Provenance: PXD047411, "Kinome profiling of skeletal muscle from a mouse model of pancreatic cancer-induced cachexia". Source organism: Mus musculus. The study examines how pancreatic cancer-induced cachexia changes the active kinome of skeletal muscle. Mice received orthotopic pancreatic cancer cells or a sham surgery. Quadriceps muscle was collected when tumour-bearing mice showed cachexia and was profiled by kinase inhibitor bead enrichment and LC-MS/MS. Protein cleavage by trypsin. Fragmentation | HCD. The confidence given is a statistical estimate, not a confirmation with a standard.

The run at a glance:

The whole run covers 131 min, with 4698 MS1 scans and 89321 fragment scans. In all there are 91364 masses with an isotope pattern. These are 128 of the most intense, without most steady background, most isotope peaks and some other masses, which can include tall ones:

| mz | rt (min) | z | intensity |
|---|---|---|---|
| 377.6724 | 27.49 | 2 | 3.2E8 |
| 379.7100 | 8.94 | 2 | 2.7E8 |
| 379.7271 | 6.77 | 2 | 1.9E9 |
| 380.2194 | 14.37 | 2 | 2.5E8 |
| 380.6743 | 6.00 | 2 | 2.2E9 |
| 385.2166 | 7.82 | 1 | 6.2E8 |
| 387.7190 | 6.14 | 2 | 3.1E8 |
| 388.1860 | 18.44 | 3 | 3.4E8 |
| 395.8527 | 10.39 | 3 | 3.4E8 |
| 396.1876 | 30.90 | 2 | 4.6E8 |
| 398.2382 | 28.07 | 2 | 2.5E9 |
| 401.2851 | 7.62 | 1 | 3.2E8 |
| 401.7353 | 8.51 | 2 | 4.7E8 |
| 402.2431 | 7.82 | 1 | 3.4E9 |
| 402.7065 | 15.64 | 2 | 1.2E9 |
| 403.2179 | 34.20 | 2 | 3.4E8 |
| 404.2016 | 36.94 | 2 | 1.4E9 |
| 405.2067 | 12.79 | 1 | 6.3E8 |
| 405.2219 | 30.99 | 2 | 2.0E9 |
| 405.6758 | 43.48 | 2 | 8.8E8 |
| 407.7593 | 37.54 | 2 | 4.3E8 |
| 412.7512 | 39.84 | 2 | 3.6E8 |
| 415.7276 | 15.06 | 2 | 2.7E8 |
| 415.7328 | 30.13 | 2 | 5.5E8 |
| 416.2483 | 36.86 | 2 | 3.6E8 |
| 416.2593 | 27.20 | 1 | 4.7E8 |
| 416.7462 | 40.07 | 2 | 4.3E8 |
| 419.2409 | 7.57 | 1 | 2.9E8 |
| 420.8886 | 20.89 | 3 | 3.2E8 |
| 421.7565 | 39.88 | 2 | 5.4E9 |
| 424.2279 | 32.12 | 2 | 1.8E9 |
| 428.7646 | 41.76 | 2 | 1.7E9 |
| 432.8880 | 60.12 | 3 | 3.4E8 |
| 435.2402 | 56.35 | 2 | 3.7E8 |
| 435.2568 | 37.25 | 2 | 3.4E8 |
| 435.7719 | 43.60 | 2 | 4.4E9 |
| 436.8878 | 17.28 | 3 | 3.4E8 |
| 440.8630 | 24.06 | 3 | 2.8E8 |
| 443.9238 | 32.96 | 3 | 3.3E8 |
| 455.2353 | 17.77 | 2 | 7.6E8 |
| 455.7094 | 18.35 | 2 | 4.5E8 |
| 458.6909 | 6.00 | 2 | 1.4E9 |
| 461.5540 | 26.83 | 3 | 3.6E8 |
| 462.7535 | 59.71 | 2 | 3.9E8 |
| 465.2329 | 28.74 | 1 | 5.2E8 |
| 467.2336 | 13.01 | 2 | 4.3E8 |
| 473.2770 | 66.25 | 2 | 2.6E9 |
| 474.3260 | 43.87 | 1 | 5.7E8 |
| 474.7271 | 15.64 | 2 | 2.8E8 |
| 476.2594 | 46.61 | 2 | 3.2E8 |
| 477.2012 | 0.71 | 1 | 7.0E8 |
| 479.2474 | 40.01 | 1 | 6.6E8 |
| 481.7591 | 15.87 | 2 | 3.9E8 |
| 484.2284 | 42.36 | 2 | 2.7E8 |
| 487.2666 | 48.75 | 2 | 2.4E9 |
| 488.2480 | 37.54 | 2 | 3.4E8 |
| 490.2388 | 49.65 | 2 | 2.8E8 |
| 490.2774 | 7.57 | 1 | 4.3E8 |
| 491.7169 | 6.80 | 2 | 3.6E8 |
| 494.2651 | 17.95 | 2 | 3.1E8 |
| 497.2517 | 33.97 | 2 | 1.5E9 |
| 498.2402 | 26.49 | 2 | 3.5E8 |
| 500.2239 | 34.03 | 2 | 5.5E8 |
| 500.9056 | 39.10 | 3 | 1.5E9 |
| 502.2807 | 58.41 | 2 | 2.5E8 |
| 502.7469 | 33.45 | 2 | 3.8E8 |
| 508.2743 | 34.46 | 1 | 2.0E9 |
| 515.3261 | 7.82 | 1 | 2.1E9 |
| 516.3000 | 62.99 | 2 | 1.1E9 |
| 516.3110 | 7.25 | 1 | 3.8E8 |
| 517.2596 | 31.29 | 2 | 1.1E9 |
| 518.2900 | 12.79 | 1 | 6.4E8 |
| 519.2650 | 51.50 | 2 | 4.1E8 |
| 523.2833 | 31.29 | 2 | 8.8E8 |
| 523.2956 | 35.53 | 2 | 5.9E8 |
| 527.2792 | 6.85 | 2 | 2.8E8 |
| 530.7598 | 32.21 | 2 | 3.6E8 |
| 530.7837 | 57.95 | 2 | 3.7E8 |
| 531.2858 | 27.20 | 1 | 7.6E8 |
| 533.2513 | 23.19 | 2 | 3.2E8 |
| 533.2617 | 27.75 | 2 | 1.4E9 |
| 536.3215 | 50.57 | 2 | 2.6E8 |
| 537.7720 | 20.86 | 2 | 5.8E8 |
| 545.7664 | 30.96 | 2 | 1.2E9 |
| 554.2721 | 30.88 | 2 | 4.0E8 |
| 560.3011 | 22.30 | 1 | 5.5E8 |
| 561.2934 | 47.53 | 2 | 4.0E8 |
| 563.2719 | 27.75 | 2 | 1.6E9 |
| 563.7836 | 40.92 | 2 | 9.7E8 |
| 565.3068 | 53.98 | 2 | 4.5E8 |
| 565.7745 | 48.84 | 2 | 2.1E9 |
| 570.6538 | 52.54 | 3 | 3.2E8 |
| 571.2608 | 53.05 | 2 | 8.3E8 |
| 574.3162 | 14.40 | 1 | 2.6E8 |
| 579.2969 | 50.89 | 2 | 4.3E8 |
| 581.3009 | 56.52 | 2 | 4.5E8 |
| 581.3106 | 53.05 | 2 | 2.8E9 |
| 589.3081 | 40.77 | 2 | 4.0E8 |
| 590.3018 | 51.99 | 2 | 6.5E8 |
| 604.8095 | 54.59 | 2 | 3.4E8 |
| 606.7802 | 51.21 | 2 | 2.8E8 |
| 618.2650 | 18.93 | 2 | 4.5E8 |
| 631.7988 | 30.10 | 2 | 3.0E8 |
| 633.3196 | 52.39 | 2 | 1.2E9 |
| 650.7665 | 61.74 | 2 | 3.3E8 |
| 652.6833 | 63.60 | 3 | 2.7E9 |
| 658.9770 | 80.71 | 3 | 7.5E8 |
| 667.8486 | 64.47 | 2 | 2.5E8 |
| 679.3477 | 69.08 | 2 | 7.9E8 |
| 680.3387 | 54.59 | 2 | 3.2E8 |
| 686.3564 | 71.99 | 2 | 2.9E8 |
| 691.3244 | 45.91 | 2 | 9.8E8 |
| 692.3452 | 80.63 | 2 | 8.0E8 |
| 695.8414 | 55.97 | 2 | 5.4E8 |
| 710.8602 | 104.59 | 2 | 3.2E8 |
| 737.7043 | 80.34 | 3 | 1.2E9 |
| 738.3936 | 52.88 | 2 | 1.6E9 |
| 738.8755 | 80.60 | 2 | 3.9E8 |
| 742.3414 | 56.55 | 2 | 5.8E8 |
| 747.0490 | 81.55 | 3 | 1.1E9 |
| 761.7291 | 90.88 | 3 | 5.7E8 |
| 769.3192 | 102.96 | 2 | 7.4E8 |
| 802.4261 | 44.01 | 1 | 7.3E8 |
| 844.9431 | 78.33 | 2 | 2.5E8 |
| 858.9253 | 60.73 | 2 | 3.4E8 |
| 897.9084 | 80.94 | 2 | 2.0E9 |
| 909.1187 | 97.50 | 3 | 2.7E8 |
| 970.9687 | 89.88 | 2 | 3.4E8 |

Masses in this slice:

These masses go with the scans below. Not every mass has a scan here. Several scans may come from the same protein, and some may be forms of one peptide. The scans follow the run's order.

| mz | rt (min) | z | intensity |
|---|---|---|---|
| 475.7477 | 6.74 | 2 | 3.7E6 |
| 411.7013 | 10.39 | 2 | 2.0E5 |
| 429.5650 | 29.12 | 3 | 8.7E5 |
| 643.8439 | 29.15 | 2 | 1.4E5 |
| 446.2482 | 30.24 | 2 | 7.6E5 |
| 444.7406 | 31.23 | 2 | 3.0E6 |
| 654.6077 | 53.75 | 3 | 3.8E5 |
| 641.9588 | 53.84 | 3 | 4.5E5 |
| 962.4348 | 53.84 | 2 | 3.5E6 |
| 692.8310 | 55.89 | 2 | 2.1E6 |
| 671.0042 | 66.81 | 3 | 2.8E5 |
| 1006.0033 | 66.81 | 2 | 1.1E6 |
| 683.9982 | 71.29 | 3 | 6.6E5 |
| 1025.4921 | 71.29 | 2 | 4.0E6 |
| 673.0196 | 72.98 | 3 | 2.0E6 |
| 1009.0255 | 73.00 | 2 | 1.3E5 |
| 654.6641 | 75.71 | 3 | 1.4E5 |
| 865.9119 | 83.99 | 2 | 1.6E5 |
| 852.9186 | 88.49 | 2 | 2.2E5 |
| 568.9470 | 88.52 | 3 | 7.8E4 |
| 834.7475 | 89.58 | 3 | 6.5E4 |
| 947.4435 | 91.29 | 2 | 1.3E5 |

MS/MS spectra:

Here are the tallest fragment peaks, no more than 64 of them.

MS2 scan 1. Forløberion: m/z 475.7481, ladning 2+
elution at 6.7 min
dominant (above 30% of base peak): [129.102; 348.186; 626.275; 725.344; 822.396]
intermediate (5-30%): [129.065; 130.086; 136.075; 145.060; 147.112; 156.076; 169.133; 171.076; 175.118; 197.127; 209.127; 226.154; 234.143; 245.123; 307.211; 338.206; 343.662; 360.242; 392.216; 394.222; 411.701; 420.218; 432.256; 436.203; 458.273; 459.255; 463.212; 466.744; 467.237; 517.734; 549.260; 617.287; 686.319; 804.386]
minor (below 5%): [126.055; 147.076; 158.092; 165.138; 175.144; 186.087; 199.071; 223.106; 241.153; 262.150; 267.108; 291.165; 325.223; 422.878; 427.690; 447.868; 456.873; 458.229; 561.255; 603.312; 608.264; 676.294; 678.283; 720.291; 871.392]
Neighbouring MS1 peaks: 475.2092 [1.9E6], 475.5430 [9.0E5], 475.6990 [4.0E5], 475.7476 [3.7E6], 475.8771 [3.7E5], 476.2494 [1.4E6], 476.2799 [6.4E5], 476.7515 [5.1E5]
Best hit: KPVYDGGSK - 0.99
Matched peaks: 129.10 (y(1)-H2O), 130.09 (y(1)-NH3), 136.08 (imm(Y)), 145.06 (internal-GS), 147.11 (y(1)), 169.13 (internal-PV-CO), 197.13 (internal-PV), 209.13 (b(2)-NH3), 223.11 (y(5)-H2O²⁺), 226.15 (b(2)), 234.14 (y(2)), 291.17 (y(3)), 307.21 (b(3)-H2O), 325.22 (b(3)), 348.19 (y(4)), 411.70 (y(8)²⁺), 463.21 (y(5)), 466.74 (prec-H2O²⁺), 467.24 (prec-NH3²⁺), 603.31 (b(5)), 608.26 (y(6)-H2O), 626.28 (y(6)), 725.34 (y(7)), 804.39 (b(8)), 822.40 (y(8))
Likely interfering peptide: QSSSYGQHESASR (3+), giving 175.12 (y(1)), 262.15 (y(2)), 420.22 (y(4)), 549.26 (y(5)), 686.32 (y(6)), 871.39 (y(8))

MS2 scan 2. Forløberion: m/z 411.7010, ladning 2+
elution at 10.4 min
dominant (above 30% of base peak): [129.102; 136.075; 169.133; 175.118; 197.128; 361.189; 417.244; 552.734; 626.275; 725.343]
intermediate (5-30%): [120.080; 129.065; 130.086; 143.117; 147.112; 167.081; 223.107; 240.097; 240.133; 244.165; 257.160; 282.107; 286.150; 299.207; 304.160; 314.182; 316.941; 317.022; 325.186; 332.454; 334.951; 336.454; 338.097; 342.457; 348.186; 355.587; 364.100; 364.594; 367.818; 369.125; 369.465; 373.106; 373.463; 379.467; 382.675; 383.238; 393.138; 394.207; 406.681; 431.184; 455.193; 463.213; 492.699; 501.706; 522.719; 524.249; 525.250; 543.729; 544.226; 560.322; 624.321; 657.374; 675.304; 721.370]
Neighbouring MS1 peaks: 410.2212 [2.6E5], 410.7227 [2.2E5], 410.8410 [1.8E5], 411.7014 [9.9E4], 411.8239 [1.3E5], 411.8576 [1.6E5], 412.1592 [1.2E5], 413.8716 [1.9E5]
Against scan 1, this peptide measures about 128.09 Da lighter. The peaks in common include scan 1's y(1), y(4), y(5), y(6) and y(7). Shifted by that mass: scan 1's b(3) to 197.13 (b(2) here).
Best hit: PVYDGGSK - 0.99
Matched peaks: 129.10 (y(1)-H2O), 130.09 (y(1)-NH3), 136.08 (imm(Y)), 147.11 (y(1)), 169.13 (a(2)), 197.13 (b(2)), 223.11 (y(5)-H2O²⁺), 348.19 (y(4)), 393.14 (internal-YDGG), 463.21 (y(5)), 626.28 (y(6)), 725.34 (y(7))

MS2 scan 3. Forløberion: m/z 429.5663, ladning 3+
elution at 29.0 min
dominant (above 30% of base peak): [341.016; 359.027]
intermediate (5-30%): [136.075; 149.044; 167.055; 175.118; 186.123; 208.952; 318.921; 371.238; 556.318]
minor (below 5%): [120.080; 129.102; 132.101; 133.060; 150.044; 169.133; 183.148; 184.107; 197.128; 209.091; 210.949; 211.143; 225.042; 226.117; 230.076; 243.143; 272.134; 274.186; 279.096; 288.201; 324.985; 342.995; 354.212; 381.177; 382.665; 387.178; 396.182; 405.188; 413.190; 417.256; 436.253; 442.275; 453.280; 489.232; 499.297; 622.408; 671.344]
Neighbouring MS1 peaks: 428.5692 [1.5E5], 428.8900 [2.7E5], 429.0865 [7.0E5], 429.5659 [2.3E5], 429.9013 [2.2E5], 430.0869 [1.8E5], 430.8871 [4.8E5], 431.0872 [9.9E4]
Best hit: NKPIYDGGAPVR - 0.99
Matched peaks: 136.08 (imm(Y)), 175.12 (y(1)), 186.12 (y(3)²⁺), 226.12 (b(2)-NH3), 230.08 (internal-DGG), 243.14 (b(2)), 274.19 (y(2)), 354.21 (y(3)-NH3), 371.24 (y(3)), 436.25 (b(4)-NH3), 442.28 (y(4)), 453.28 (b(4)), 489.23 (internal-PIYD), 499.30 (y(5)), 556.32 (y(6)), 671.34 (y(7))

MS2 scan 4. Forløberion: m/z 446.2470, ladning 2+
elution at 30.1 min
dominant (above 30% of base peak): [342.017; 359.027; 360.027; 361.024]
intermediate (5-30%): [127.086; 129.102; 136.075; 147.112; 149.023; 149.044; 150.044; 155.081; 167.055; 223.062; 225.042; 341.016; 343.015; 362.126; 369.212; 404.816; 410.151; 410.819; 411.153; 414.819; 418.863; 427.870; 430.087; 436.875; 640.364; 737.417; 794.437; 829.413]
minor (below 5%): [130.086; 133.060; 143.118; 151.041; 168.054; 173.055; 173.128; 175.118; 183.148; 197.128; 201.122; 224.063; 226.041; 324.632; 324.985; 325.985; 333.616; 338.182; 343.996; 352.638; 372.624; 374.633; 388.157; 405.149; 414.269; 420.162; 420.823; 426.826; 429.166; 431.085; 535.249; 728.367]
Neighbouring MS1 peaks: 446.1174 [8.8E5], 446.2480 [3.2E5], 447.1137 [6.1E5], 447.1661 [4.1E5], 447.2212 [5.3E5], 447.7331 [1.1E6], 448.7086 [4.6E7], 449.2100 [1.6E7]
Best hit: PGPPEGPLK - 0.90
Matched peaks: 127.09 (a(2)), 129.10 (y(1)-H2O), 130.09 (y(1)-NH3), 147.11 (y(1)), 155.08 (b(2)), 369.21 (y(7)²⁺), 414.27 (y(4)), 535.25 (b(6)), 640.36 (y(6)), 737.42 (y(7)), 794.44 (y(8))

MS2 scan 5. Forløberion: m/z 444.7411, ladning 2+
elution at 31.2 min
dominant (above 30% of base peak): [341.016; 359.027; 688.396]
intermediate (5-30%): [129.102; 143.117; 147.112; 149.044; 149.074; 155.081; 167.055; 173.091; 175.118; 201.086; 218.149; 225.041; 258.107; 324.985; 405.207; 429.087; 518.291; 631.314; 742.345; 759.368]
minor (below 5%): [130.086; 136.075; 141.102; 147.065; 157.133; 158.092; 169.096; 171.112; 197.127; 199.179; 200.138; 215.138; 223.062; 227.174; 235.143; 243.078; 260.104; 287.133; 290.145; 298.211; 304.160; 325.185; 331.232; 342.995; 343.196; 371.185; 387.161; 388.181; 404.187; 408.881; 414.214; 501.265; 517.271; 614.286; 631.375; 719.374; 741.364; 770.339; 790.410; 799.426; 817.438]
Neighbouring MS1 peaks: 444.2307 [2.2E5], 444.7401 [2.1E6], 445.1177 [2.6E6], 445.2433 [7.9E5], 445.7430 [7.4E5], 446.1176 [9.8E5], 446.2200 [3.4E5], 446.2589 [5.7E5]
Best hit: AEGILTER - 0.99
Matched peaks: 158.09 (y(1)-NH3), 173.09 (a(2)), 175.12 (y(1)), 201.09 (b(2)), 258.11 (b(3)), 287.13 (y(2)-NH3), 304.16 (y(2)), 388.18 (y(3)-NH3), 405.21 (y(3)), 501.27 (y(4)-NH3), 518.29 (y(4)), 631.38 (y(5)), 688.40 (y(6)), 799.43 (y(7)-H2O), 817.44 (y(7))

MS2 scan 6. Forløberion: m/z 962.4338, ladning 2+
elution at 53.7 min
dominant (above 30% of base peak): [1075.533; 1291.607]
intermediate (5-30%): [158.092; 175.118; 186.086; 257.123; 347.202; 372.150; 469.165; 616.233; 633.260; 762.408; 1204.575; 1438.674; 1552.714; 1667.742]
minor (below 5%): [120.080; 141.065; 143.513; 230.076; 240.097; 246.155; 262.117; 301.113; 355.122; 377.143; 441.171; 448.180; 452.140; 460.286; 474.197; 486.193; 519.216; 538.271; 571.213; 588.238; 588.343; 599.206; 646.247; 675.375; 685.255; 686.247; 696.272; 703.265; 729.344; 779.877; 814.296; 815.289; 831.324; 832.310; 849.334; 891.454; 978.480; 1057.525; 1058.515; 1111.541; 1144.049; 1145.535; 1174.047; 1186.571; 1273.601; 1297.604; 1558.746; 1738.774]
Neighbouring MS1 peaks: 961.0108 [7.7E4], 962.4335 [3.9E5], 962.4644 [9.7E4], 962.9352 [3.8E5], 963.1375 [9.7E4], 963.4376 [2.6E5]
Best hit: NAADNFSEPSESSGAITAR - 0.99
Matched peaks: 120.08 (imm(F)), 158.09 (a(2)), 175.12 (y(1)), 186.09 (b(2)), 230.08 (internal-DN), 240.10 (b(3)-NH3), 246.16 (y(2)), 257.12 (b(3)), 262.12 (internal-NF), 301.11 (internal-ADN), 347.20 (y(3)), 355.12 (b(4)-NH3), 372.15 (b(4)), 377.14 (internal-DNF), 448.18 (internal-ADNF), 460.29 (y(4)), 469.17 (b(5)-NH3), 486.19 (b(5)), 538.27 (y(11)²⁺), 588.34 (y(6)), 616.23 (b(6)-NH3), 633.26 (b(6)), 675.38 (y(7)), 703.27 (b(7)-NH3), 762.41 (y(8)), 831.32 (b(8)-H2O), 832.31 (b(8)-NH3), 849.33 (b(8)), 891.45 (y(9)), 978.48 (y(10)), 1057.53 (y(11)-H2O), 1058.52 (y(11)-NH3), 1075.53 (y(11)), 1186.57 (y(12)-H2O), 1204.58 (y(12)), 1273.60 (y(13)-H2O), 1291.61 (y(13)), 1438.67 (y(14)), 1552.71 (y(15)), 1667.74 (y(16)), 1738.77 (y(17))

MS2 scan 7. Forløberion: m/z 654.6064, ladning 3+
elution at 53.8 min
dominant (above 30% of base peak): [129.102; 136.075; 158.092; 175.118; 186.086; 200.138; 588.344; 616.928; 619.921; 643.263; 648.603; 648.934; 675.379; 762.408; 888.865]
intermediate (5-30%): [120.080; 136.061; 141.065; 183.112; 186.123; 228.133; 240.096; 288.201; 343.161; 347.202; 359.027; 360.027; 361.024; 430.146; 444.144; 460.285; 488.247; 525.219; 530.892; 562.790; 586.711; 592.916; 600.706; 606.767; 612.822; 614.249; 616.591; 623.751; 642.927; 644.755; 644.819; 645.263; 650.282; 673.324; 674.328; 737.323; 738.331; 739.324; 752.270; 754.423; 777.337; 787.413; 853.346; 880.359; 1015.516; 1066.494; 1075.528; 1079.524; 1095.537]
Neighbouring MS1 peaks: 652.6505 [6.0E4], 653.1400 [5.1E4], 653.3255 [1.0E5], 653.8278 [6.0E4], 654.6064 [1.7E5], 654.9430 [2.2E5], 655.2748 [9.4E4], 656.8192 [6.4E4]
Against scan 6, this peptide measures about 37.94 Da heavier. Recurring here: that scan's b(2), y(1), y(3), y(4), y(6), y(7), y(8) and y(11).
Best hit: NAADNFSEPSESSGAITAR with a calcium ion in place of two protons (+37.947 Da) (unlocalised) - 0.90
Matched peaks: 120.08 (imm(F)), 158.09 (a(2)), 175.12 (y(1)), 186.09 (b(2)), 240.10 (b(3)-NH3), 347.20 (y(3)), 460.29 (y(4)), 588.34 (y(6)), 592.92 (y(17)³⁺), 616.59 (y(18)³⁺), 616.93 (y(18)³⁺ M+1), 648.60 (prec-H2O³⁺), 648.93 (prec-NH3³⁺), 675.38 (y(7)), 762.41 (y(8)), 853.35 (y(16)²⁺), 880.36 (y(17)-NH3²⁺), 888.87 (y(17)²⁺), 1075.53 (y(11))

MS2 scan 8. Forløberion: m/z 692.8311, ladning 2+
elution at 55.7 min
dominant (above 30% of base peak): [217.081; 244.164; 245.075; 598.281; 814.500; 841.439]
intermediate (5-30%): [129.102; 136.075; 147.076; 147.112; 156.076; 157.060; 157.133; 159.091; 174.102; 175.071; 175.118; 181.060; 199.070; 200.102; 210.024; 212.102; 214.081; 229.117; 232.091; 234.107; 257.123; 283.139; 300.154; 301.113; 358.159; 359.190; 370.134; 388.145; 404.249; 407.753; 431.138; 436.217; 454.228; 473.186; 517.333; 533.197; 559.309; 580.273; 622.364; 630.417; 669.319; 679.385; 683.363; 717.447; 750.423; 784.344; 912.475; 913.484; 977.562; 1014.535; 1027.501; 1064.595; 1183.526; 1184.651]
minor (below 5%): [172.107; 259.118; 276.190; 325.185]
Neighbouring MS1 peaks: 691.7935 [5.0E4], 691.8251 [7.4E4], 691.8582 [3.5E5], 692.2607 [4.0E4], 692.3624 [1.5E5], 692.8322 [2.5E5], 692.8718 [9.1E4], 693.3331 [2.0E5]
Best hit: DEIDAPNASLDPK - 0.99
Matched peaks: 129.10 (y(1)-H2O), 147.11 (y(1)), 217.08 (a(2)), 244.16 (y(2)), 245.08 (b(2)), 283.14 (internal-APN), 300.15 (internal-IDA), 358.16 (b(3)), 359.19 (y(3)), 473.19 (b(4)), 559.31 (y(5)), 598.28 (internal-PNASLD), 841.44 (y(8)), 912.48 (y(9)), 1027.50 (y(10))

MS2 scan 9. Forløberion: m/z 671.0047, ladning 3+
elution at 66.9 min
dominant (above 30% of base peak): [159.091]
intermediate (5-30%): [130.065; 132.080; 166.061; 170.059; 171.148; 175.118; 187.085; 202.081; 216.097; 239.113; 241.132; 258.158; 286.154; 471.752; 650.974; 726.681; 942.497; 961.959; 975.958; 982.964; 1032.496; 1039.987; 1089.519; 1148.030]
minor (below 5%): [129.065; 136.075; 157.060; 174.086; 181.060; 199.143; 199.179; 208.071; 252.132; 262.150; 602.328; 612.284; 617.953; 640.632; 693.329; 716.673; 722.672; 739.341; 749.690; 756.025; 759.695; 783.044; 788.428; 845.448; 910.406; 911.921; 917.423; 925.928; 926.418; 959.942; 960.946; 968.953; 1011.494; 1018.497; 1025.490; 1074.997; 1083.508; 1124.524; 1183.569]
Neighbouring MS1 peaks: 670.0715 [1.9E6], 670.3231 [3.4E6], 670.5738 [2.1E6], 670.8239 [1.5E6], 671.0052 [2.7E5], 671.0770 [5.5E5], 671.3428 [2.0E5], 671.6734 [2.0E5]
Best hit: NTEGVGEPATIPGSVVAQER - 0.85
Matched peaks: 175.12 (y(1)), 216.10 (b(2)), 252.13 (y(4)²⁺), 286.15 (y(2)-H2O), 471.75 (y(9)²⁺), 602.33 (y(5)), 788.43 (y(7)), 845.45 (y(8)), 942.50 (y(9))

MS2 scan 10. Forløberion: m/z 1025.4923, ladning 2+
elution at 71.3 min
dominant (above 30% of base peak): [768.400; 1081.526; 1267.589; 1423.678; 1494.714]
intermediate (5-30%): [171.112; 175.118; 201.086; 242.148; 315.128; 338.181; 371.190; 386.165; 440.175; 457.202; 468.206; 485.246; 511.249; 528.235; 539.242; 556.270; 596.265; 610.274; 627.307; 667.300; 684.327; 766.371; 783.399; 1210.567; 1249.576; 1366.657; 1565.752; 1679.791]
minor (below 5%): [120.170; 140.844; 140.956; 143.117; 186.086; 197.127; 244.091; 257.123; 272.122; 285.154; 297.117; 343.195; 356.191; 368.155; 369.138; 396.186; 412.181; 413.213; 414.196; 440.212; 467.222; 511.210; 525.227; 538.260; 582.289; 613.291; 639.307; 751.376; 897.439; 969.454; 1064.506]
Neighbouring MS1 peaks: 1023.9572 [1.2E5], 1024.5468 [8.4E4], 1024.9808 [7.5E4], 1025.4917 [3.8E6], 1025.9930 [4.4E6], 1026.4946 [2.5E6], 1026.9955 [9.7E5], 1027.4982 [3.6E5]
Best hit: VAAENAAGVGEPSEPSVFYR - 0.99
Matched peaks: 143.12 (a(2)), 171.11 (b(2)), 175.12 (y(1)), 186.09 (internal-NA), 201.09 (internal-AE), 242.15 (b(3)), 244.09 (internal-EN), 257.12 (internal-NAA), 272.12 (internal-AAE), 285.15 (internal-AGVG), 297.12 (internal-AEN-H2O), 315.13 (internal-AEN), 338.18 (y(2)), 343.20 (a(4)), 371.19 (b(4)), 386.17 (internal-AAEN), 467.22 (b(5)-H2O), 468.21 (b(5)-NH3), 485.25 (y(3)), 538.26 (b(6)-H2O), 539.24 (b(6)-NH3), 556.27 (b(6)), 610.27 (b(7)-NH3), 627.31 (b(7)), 667.30 (b(8)-NH3), 684.33 (b(8)), 751.38 (y(6)-NH3), 766.37 (b(9)-NH3), 768.40 (y(6)), 783.40 (b(9)), 897.44 (y(7)), 969.45 (b(11)), 1064.51 (y(9)-NH3), 1081.53 (y(9)), 1210.57 (y(10)), 1249.58 (y(11)-H2O), 1267.59 (y(11)), 1366.66 (y(12)), 1423.68 (y(13)), 1494.71 (y(14)), 1679.79 (y(16))

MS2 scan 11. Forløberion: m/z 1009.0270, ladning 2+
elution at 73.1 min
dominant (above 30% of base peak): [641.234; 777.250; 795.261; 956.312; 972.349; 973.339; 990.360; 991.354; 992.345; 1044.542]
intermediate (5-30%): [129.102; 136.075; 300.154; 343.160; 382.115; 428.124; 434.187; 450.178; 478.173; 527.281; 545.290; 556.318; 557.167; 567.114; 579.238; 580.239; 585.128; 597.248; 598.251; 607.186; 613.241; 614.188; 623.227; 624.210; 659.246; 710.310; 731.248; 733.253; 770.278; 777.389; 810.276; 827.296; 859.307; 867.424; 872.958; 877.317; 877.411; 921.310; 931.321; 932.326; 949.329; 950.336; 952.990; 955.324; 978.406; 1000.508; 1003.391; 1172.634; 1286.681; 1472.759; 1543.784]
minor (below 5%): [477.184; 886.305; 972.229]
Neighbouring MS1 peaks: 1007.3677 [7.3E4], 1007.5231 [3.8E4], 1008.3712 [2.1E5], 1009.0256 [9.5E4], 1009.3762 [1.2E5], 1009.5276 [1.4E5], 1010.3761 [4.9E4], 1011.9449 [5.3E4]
Best hit: SSVSLAWNKPIYDGGAPVR - 0.90
Matched peaks: 136.08 (imm(Y)), 343.16 (b(4)-H2O), 527.28 (b(6)-H2O), 545.29 (b(6)), 556.32 (y(6)), 1000.51 (prec-NH3²⁺), 1044.54 (y(10)), 1172.63 (y(11)), 1286.68 (y(12)), 1472.76 (y(13)), 1543.78 (y(14))

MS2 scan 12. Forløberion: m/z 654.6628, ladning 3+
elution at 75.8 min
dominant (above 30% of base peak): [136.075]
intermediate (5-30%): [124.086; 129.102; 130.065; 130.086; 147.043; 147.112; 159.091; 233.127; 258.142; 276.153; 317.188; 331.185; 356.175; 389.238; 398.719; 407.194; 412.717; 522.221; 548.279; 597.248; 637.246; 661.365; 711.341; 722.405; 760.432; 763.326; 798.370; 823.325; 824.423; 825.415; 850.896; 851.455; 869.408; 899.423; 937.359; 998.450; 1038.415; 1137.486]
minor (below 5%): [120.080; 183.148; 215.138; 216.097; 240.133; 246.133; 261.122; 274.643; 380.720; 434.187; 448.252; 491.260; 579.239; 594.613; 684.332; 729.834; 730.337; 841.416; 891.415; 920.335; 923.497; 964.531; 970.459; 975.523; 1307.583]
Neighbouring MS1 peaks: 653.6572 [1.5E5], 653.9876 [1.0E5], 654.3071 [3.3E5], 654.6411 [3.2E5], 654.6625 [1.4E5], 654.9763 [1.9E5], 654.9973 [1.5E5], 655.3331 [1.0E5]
Best hit: TRPVDDGGAEIEGYILEK - 0.99
Matched peaks: 129.10 (y(1)-H2O), 130.09 (y(1)-NH3), 136.08 (imm(Y)), 147.11 (y(1)), 258.14 (y(2)-H2O), 276.15 (y(2)), 389.24 (y(3)), 684.33 (b(6)), 722.41 (y(6)), 798.37 (b(8)), 841.42 (a(9)), 851.46 (y(7)), 869.41 (b(9)), 964.53 (y(8)), 970.46 (a(10)), 998.45 (b(10))

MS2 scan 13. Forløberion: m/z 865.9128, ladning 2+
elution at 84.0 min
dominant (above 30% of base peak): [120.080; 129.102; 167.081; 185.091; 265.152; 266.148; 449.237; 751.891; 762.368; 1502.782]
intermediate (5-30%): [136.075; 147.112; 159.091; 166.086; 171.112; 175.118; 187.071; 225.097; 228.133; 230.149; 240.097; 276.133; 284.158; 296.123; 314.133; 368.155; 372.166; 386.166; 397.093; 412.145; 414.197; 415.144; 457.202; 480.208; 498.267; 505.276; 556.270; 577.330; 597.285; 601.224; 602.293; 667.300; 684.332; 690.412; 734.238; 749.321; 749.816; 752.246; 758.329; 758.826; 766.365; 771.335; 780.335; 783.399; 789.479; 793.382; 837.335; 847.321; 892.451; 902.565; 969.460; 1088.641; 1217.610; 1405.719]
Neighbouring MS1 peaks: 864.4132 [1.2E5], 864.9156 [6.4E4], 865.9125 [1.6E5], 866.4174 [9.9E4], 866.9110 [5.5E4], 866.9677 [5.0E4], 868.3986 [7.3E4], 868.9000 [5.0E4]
Against scan 10, this peptide measures about 319.16 Da lighter. Shared peaks include scan 10's b(2), b(6), b(8), b(9) and b(11). Shifted by that mass: that scan's y(3) to 166.09 (y(1) here), y(6) to 449.24 (y(4) here), y(9) to 762.37 (y(7) here).
Best hit: VAAENAAGVGEPSEPSVF - 0.90
Matched peaks: 120.08 (imm(F)), 166.09 (y(1)), 171.11 (b(2)), 228.13 (internal-AGV), 265.15 (y(2)), 266.15 (internal-PSV-H2O), 284.16 (internal-PSV), 296.12 (internal-EPS-H2O), 314.13 (internal-EPS), 386.17 (internal-AAEN), 449.24 (y(4)), 556.27 (b(6)), 597.29 (internal-PSEPSV), 667.30 (b(8)-NH3), 684.33 (b(8)), 762.37 (y(7)), 766.37 (b(9)-NH3), 783.40 (b(9)), 969.46 (b(11))

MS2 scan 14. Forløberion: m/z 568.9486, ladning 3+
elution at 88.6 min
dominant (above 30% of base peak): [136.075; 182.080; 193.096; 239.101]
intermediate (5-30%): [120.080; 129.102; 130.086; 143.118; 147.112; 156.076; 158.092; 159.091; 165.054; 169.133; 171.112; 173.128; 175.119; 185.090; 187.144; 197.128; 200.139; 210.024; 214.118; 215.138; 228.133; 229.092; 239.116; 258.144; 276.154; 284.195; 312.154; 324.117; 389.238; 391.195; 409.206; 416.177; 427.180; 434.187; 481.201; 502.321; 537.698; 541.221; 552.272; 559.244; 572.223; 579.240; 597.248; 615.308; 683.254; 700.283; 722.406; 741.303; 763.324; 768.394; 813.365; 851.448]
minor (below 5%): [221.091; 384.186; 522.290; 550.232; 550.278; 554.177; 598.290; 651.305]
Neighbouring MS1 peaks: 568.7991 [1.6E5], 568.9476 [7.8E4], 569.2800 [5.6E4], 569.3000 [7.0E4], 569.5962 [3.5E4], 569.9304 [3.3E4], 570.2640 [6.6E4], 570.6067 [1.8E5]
Against scan 12, this peptide measures about 257.14 Da lighter. Recurring here: scan 12's y(1), y(2), y(3), y(6) and y(7). Shifted by that mass: that scan's b(6) to 427.18 (b(4) here), b(8) to 541.22 (b(6) here), b(10) to 741.30 (b(8) here).
Best hit: PVDDGGAEIEGYILEK - 0.99
Matched peaks: 129.10 (y(1)-H2O), 130.09 (y(1)-NH3), 136.08 (imm(Y)), 147.11 (y(1)), 169.13 (a(2)), 197.13 (b(2)), 258.14 (y(2)-H2O), 276.15 (y(2)), 312.15 (b(3)), 389.24 (y(3)), 427.18 (b(4)), 502.32 (y(4)), 541.22 (b(6)), 722.41 (y(6)), 741.30 (b(8)), 851.45 (y(7))

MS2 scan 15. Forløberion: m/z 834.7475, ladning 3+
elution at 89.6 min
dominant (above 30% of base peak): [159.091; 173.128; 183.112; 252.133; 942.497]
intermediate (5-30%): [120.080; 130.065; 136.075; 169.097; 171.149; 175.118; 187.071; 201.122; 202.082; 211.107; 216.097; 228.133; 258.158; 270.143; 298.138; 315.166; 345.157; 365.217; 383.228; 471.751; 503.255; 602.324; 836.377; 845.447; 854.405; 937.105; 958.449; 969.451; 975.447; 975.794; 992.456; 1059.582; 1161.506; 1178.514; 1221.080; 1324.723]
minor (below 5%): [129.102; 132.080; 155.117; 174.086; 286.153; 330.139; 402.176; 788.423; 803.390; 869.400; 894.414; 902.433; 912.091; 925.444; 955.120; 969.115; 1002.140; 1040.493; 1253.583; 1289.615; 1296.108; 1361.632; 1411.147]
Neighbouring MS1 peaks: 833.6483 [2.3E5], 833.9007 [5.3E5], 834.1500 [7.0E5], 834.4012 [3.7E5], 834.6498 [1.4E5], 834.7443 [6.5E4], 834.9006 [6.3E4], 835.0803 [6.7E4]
Against scan 9, the neutral mass is about 491.23 Da heavier. The peaks in common include that scan's y(1), y(4)²⁺, y(5), y(7), y(8), y(9) and y(9)²⁺.
Best hit: IC[+57.0215]AFNTEGVGEPATIPGSVVAQER - 0.90
Matched peaks: 120.08 (imm(F)), 175.12 (y(1)), 252.13 (y(4)²⁺), 270.14 (internal-PAT), 286.15 (y(2)-H2O), 298.14 (internal-EPA), 345.16 (b(3)), 383.23 (internal-PATI), 471.75 (y(9)²⁺), 503.26 (y(4)), 602.32 (y(5)), 788.42 (y(7)), 845.45 (y(8)), 942.50 (y(9)), 992.46 (b(9)), 1178.51 (b(11)), 1324.72 (y(13))

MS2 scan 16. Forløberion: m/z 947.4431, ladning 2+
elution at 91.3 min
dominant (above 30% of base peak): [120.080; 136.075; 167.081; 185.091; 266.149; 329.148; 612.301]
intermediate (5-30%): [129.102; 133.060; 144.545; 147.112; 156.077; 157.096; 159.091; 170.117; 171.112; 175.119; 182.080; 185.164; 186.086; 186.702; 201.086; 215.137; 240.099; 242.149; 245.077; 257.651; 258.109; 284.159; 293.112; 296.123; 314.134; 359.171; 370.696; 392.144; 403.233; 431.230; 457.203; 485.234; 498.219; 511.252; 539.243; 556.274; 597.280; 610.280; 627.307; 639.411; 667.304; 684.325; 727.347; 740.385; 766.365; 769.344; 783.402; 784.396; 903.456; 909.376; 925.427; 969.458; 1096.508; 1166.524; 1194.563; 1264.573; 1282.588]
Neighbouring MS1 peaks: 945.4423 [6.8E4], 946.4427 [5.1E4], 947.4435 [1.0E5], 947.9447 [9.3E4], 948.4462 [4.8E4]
Compared with scan 10, this peptide measures about 156.10 Da lighter. Shared peaks include that scan's b(2), b(3), b(6), b(7), b(8), b(9) and b(11). Shifted by that mass: that scan's y(2) to 182.08 (y(1) here), y(3) to 329.15 (y(2) here), y(6) to 612.30 (y(5) here), y(9) to 925.43 (y(8) here).
Best hit: VAAENAAGVGEPSEPSVFY - 0.99
Matched peaks: 120.08 (imm(F)), 129.10 (internal-GV-CO), 136.08 (imm(Y)), 157.10 (internal-GV), 167.08 (internal-PS-H2O), 171.11 (b(2)), 182.08 (y(1)), 185.09 (internal-PS), 186.09 (internal-NA), 201.09 (internal-AE), 242.15 (b(3)), 266.15 (internal-PSV-H2O), 284.16 (internal-PSV), 296.12 (internal-EPS-H2O), 314.13 (internal-EPS), 329.15 (y(2)), 431.23 (internal-PSVF), 485.23 (b(5)), 498.22 (internal-PSEPS), 539.24 (b(6)-NH3), 556.27 (b(6)), 610.28 (b(7)-NH3), 612.30 (y(5)), 627.31 (b(7)), 667.30 (b(8)-NH3), 684.33 (b(8)), 766.37 (b(9)-NH3), 783.40 (b(9)), 925.43 (y(8)), 969.46 (b(11)), 1264.57 (b(14)-H2O), 1282.59 (b(14))

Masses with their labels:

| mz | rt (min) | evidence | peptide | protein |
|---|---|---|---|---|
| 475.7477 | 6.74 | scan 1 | KPVYDGGSK | Ttn |
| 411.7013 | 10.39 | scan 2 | PVYDGGSK | Ttn |
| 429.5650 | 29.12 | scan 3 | NKPIYDGGAPVR | Ttn |
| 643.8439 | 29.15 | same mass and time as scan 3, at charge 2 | NKPIYDGGAPVR | Ttn |
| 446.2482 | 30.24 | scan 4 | PGPPEGPLK | Ttn |
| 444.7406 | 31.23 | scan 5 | AEGILTER | Ttn |
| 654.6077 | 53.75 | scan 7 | NAADNFSEPSESSGAITAR and a calcium ion in place of two protons (+37.947 Da), position not fixed by the fragments | Ttn |
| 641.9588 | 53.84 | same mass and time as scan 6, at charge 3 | NAADNFSEPSESSGAITAR | Ttn |
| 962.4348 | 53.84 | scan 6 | NAADNFSEPSESSGAITAR | Ttn |
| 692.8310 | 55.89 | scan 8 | DEIDAPNASLDPK | Ttn |
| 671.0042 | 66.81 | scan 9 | NTEGVGEPATIPGSVVAQER | Ttn |
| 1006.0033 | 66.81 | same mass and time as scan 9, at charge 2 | NTEGVGEPATIPGSVVAQER | Ttn |
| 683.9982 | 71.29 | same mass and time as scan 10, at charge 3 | VAAENAAGVGEPSEPSVFYR | Ttn |
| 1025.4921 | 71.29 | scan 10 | VAAENAAGVGEPSEPSVFYR | Ttn |
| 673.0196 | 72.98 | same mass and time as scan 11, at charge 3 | SSVSLAWNKPIYDGGAPVR | Ttn |
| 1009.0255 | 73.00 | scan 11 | SSVSLAWNKPIYDGGAPVR | Ttn |
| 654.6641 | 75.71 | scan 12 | TRPVDDGGAEIEGYILEK | Ttn |
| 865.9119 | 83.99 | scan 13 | VAAENAAGVGEPSEPSVF | Ttn |
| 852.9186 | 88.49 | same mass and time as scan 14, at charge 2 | PVDDGGAEIEGYILEK | Ttn |
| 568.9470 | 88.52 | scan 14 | PVDDGGAEIEGYILEK | Ttn |
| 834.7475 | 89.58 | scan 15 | IC[+57.0215]AFNTEGVGEPATIPGSVVAQER | Ttn |
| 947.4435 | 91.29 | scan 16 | VAAENAAGVGEPSEPSVFY | Ttn |

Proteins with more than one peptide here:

- Scans 1, 2, 3, 4, 5, 6, 7, 8, 9, 10, 11, 12, 13, 14, 15 and 16: 15 peptides of Titin (Ttn, A2ASS6). These scans cover residues 26414-26422, 26470-26501, 26591-26599, 26712-26729, 26765-26784, 26806-26824, 26867-26890 and 26933-26940 of its 35213 residues.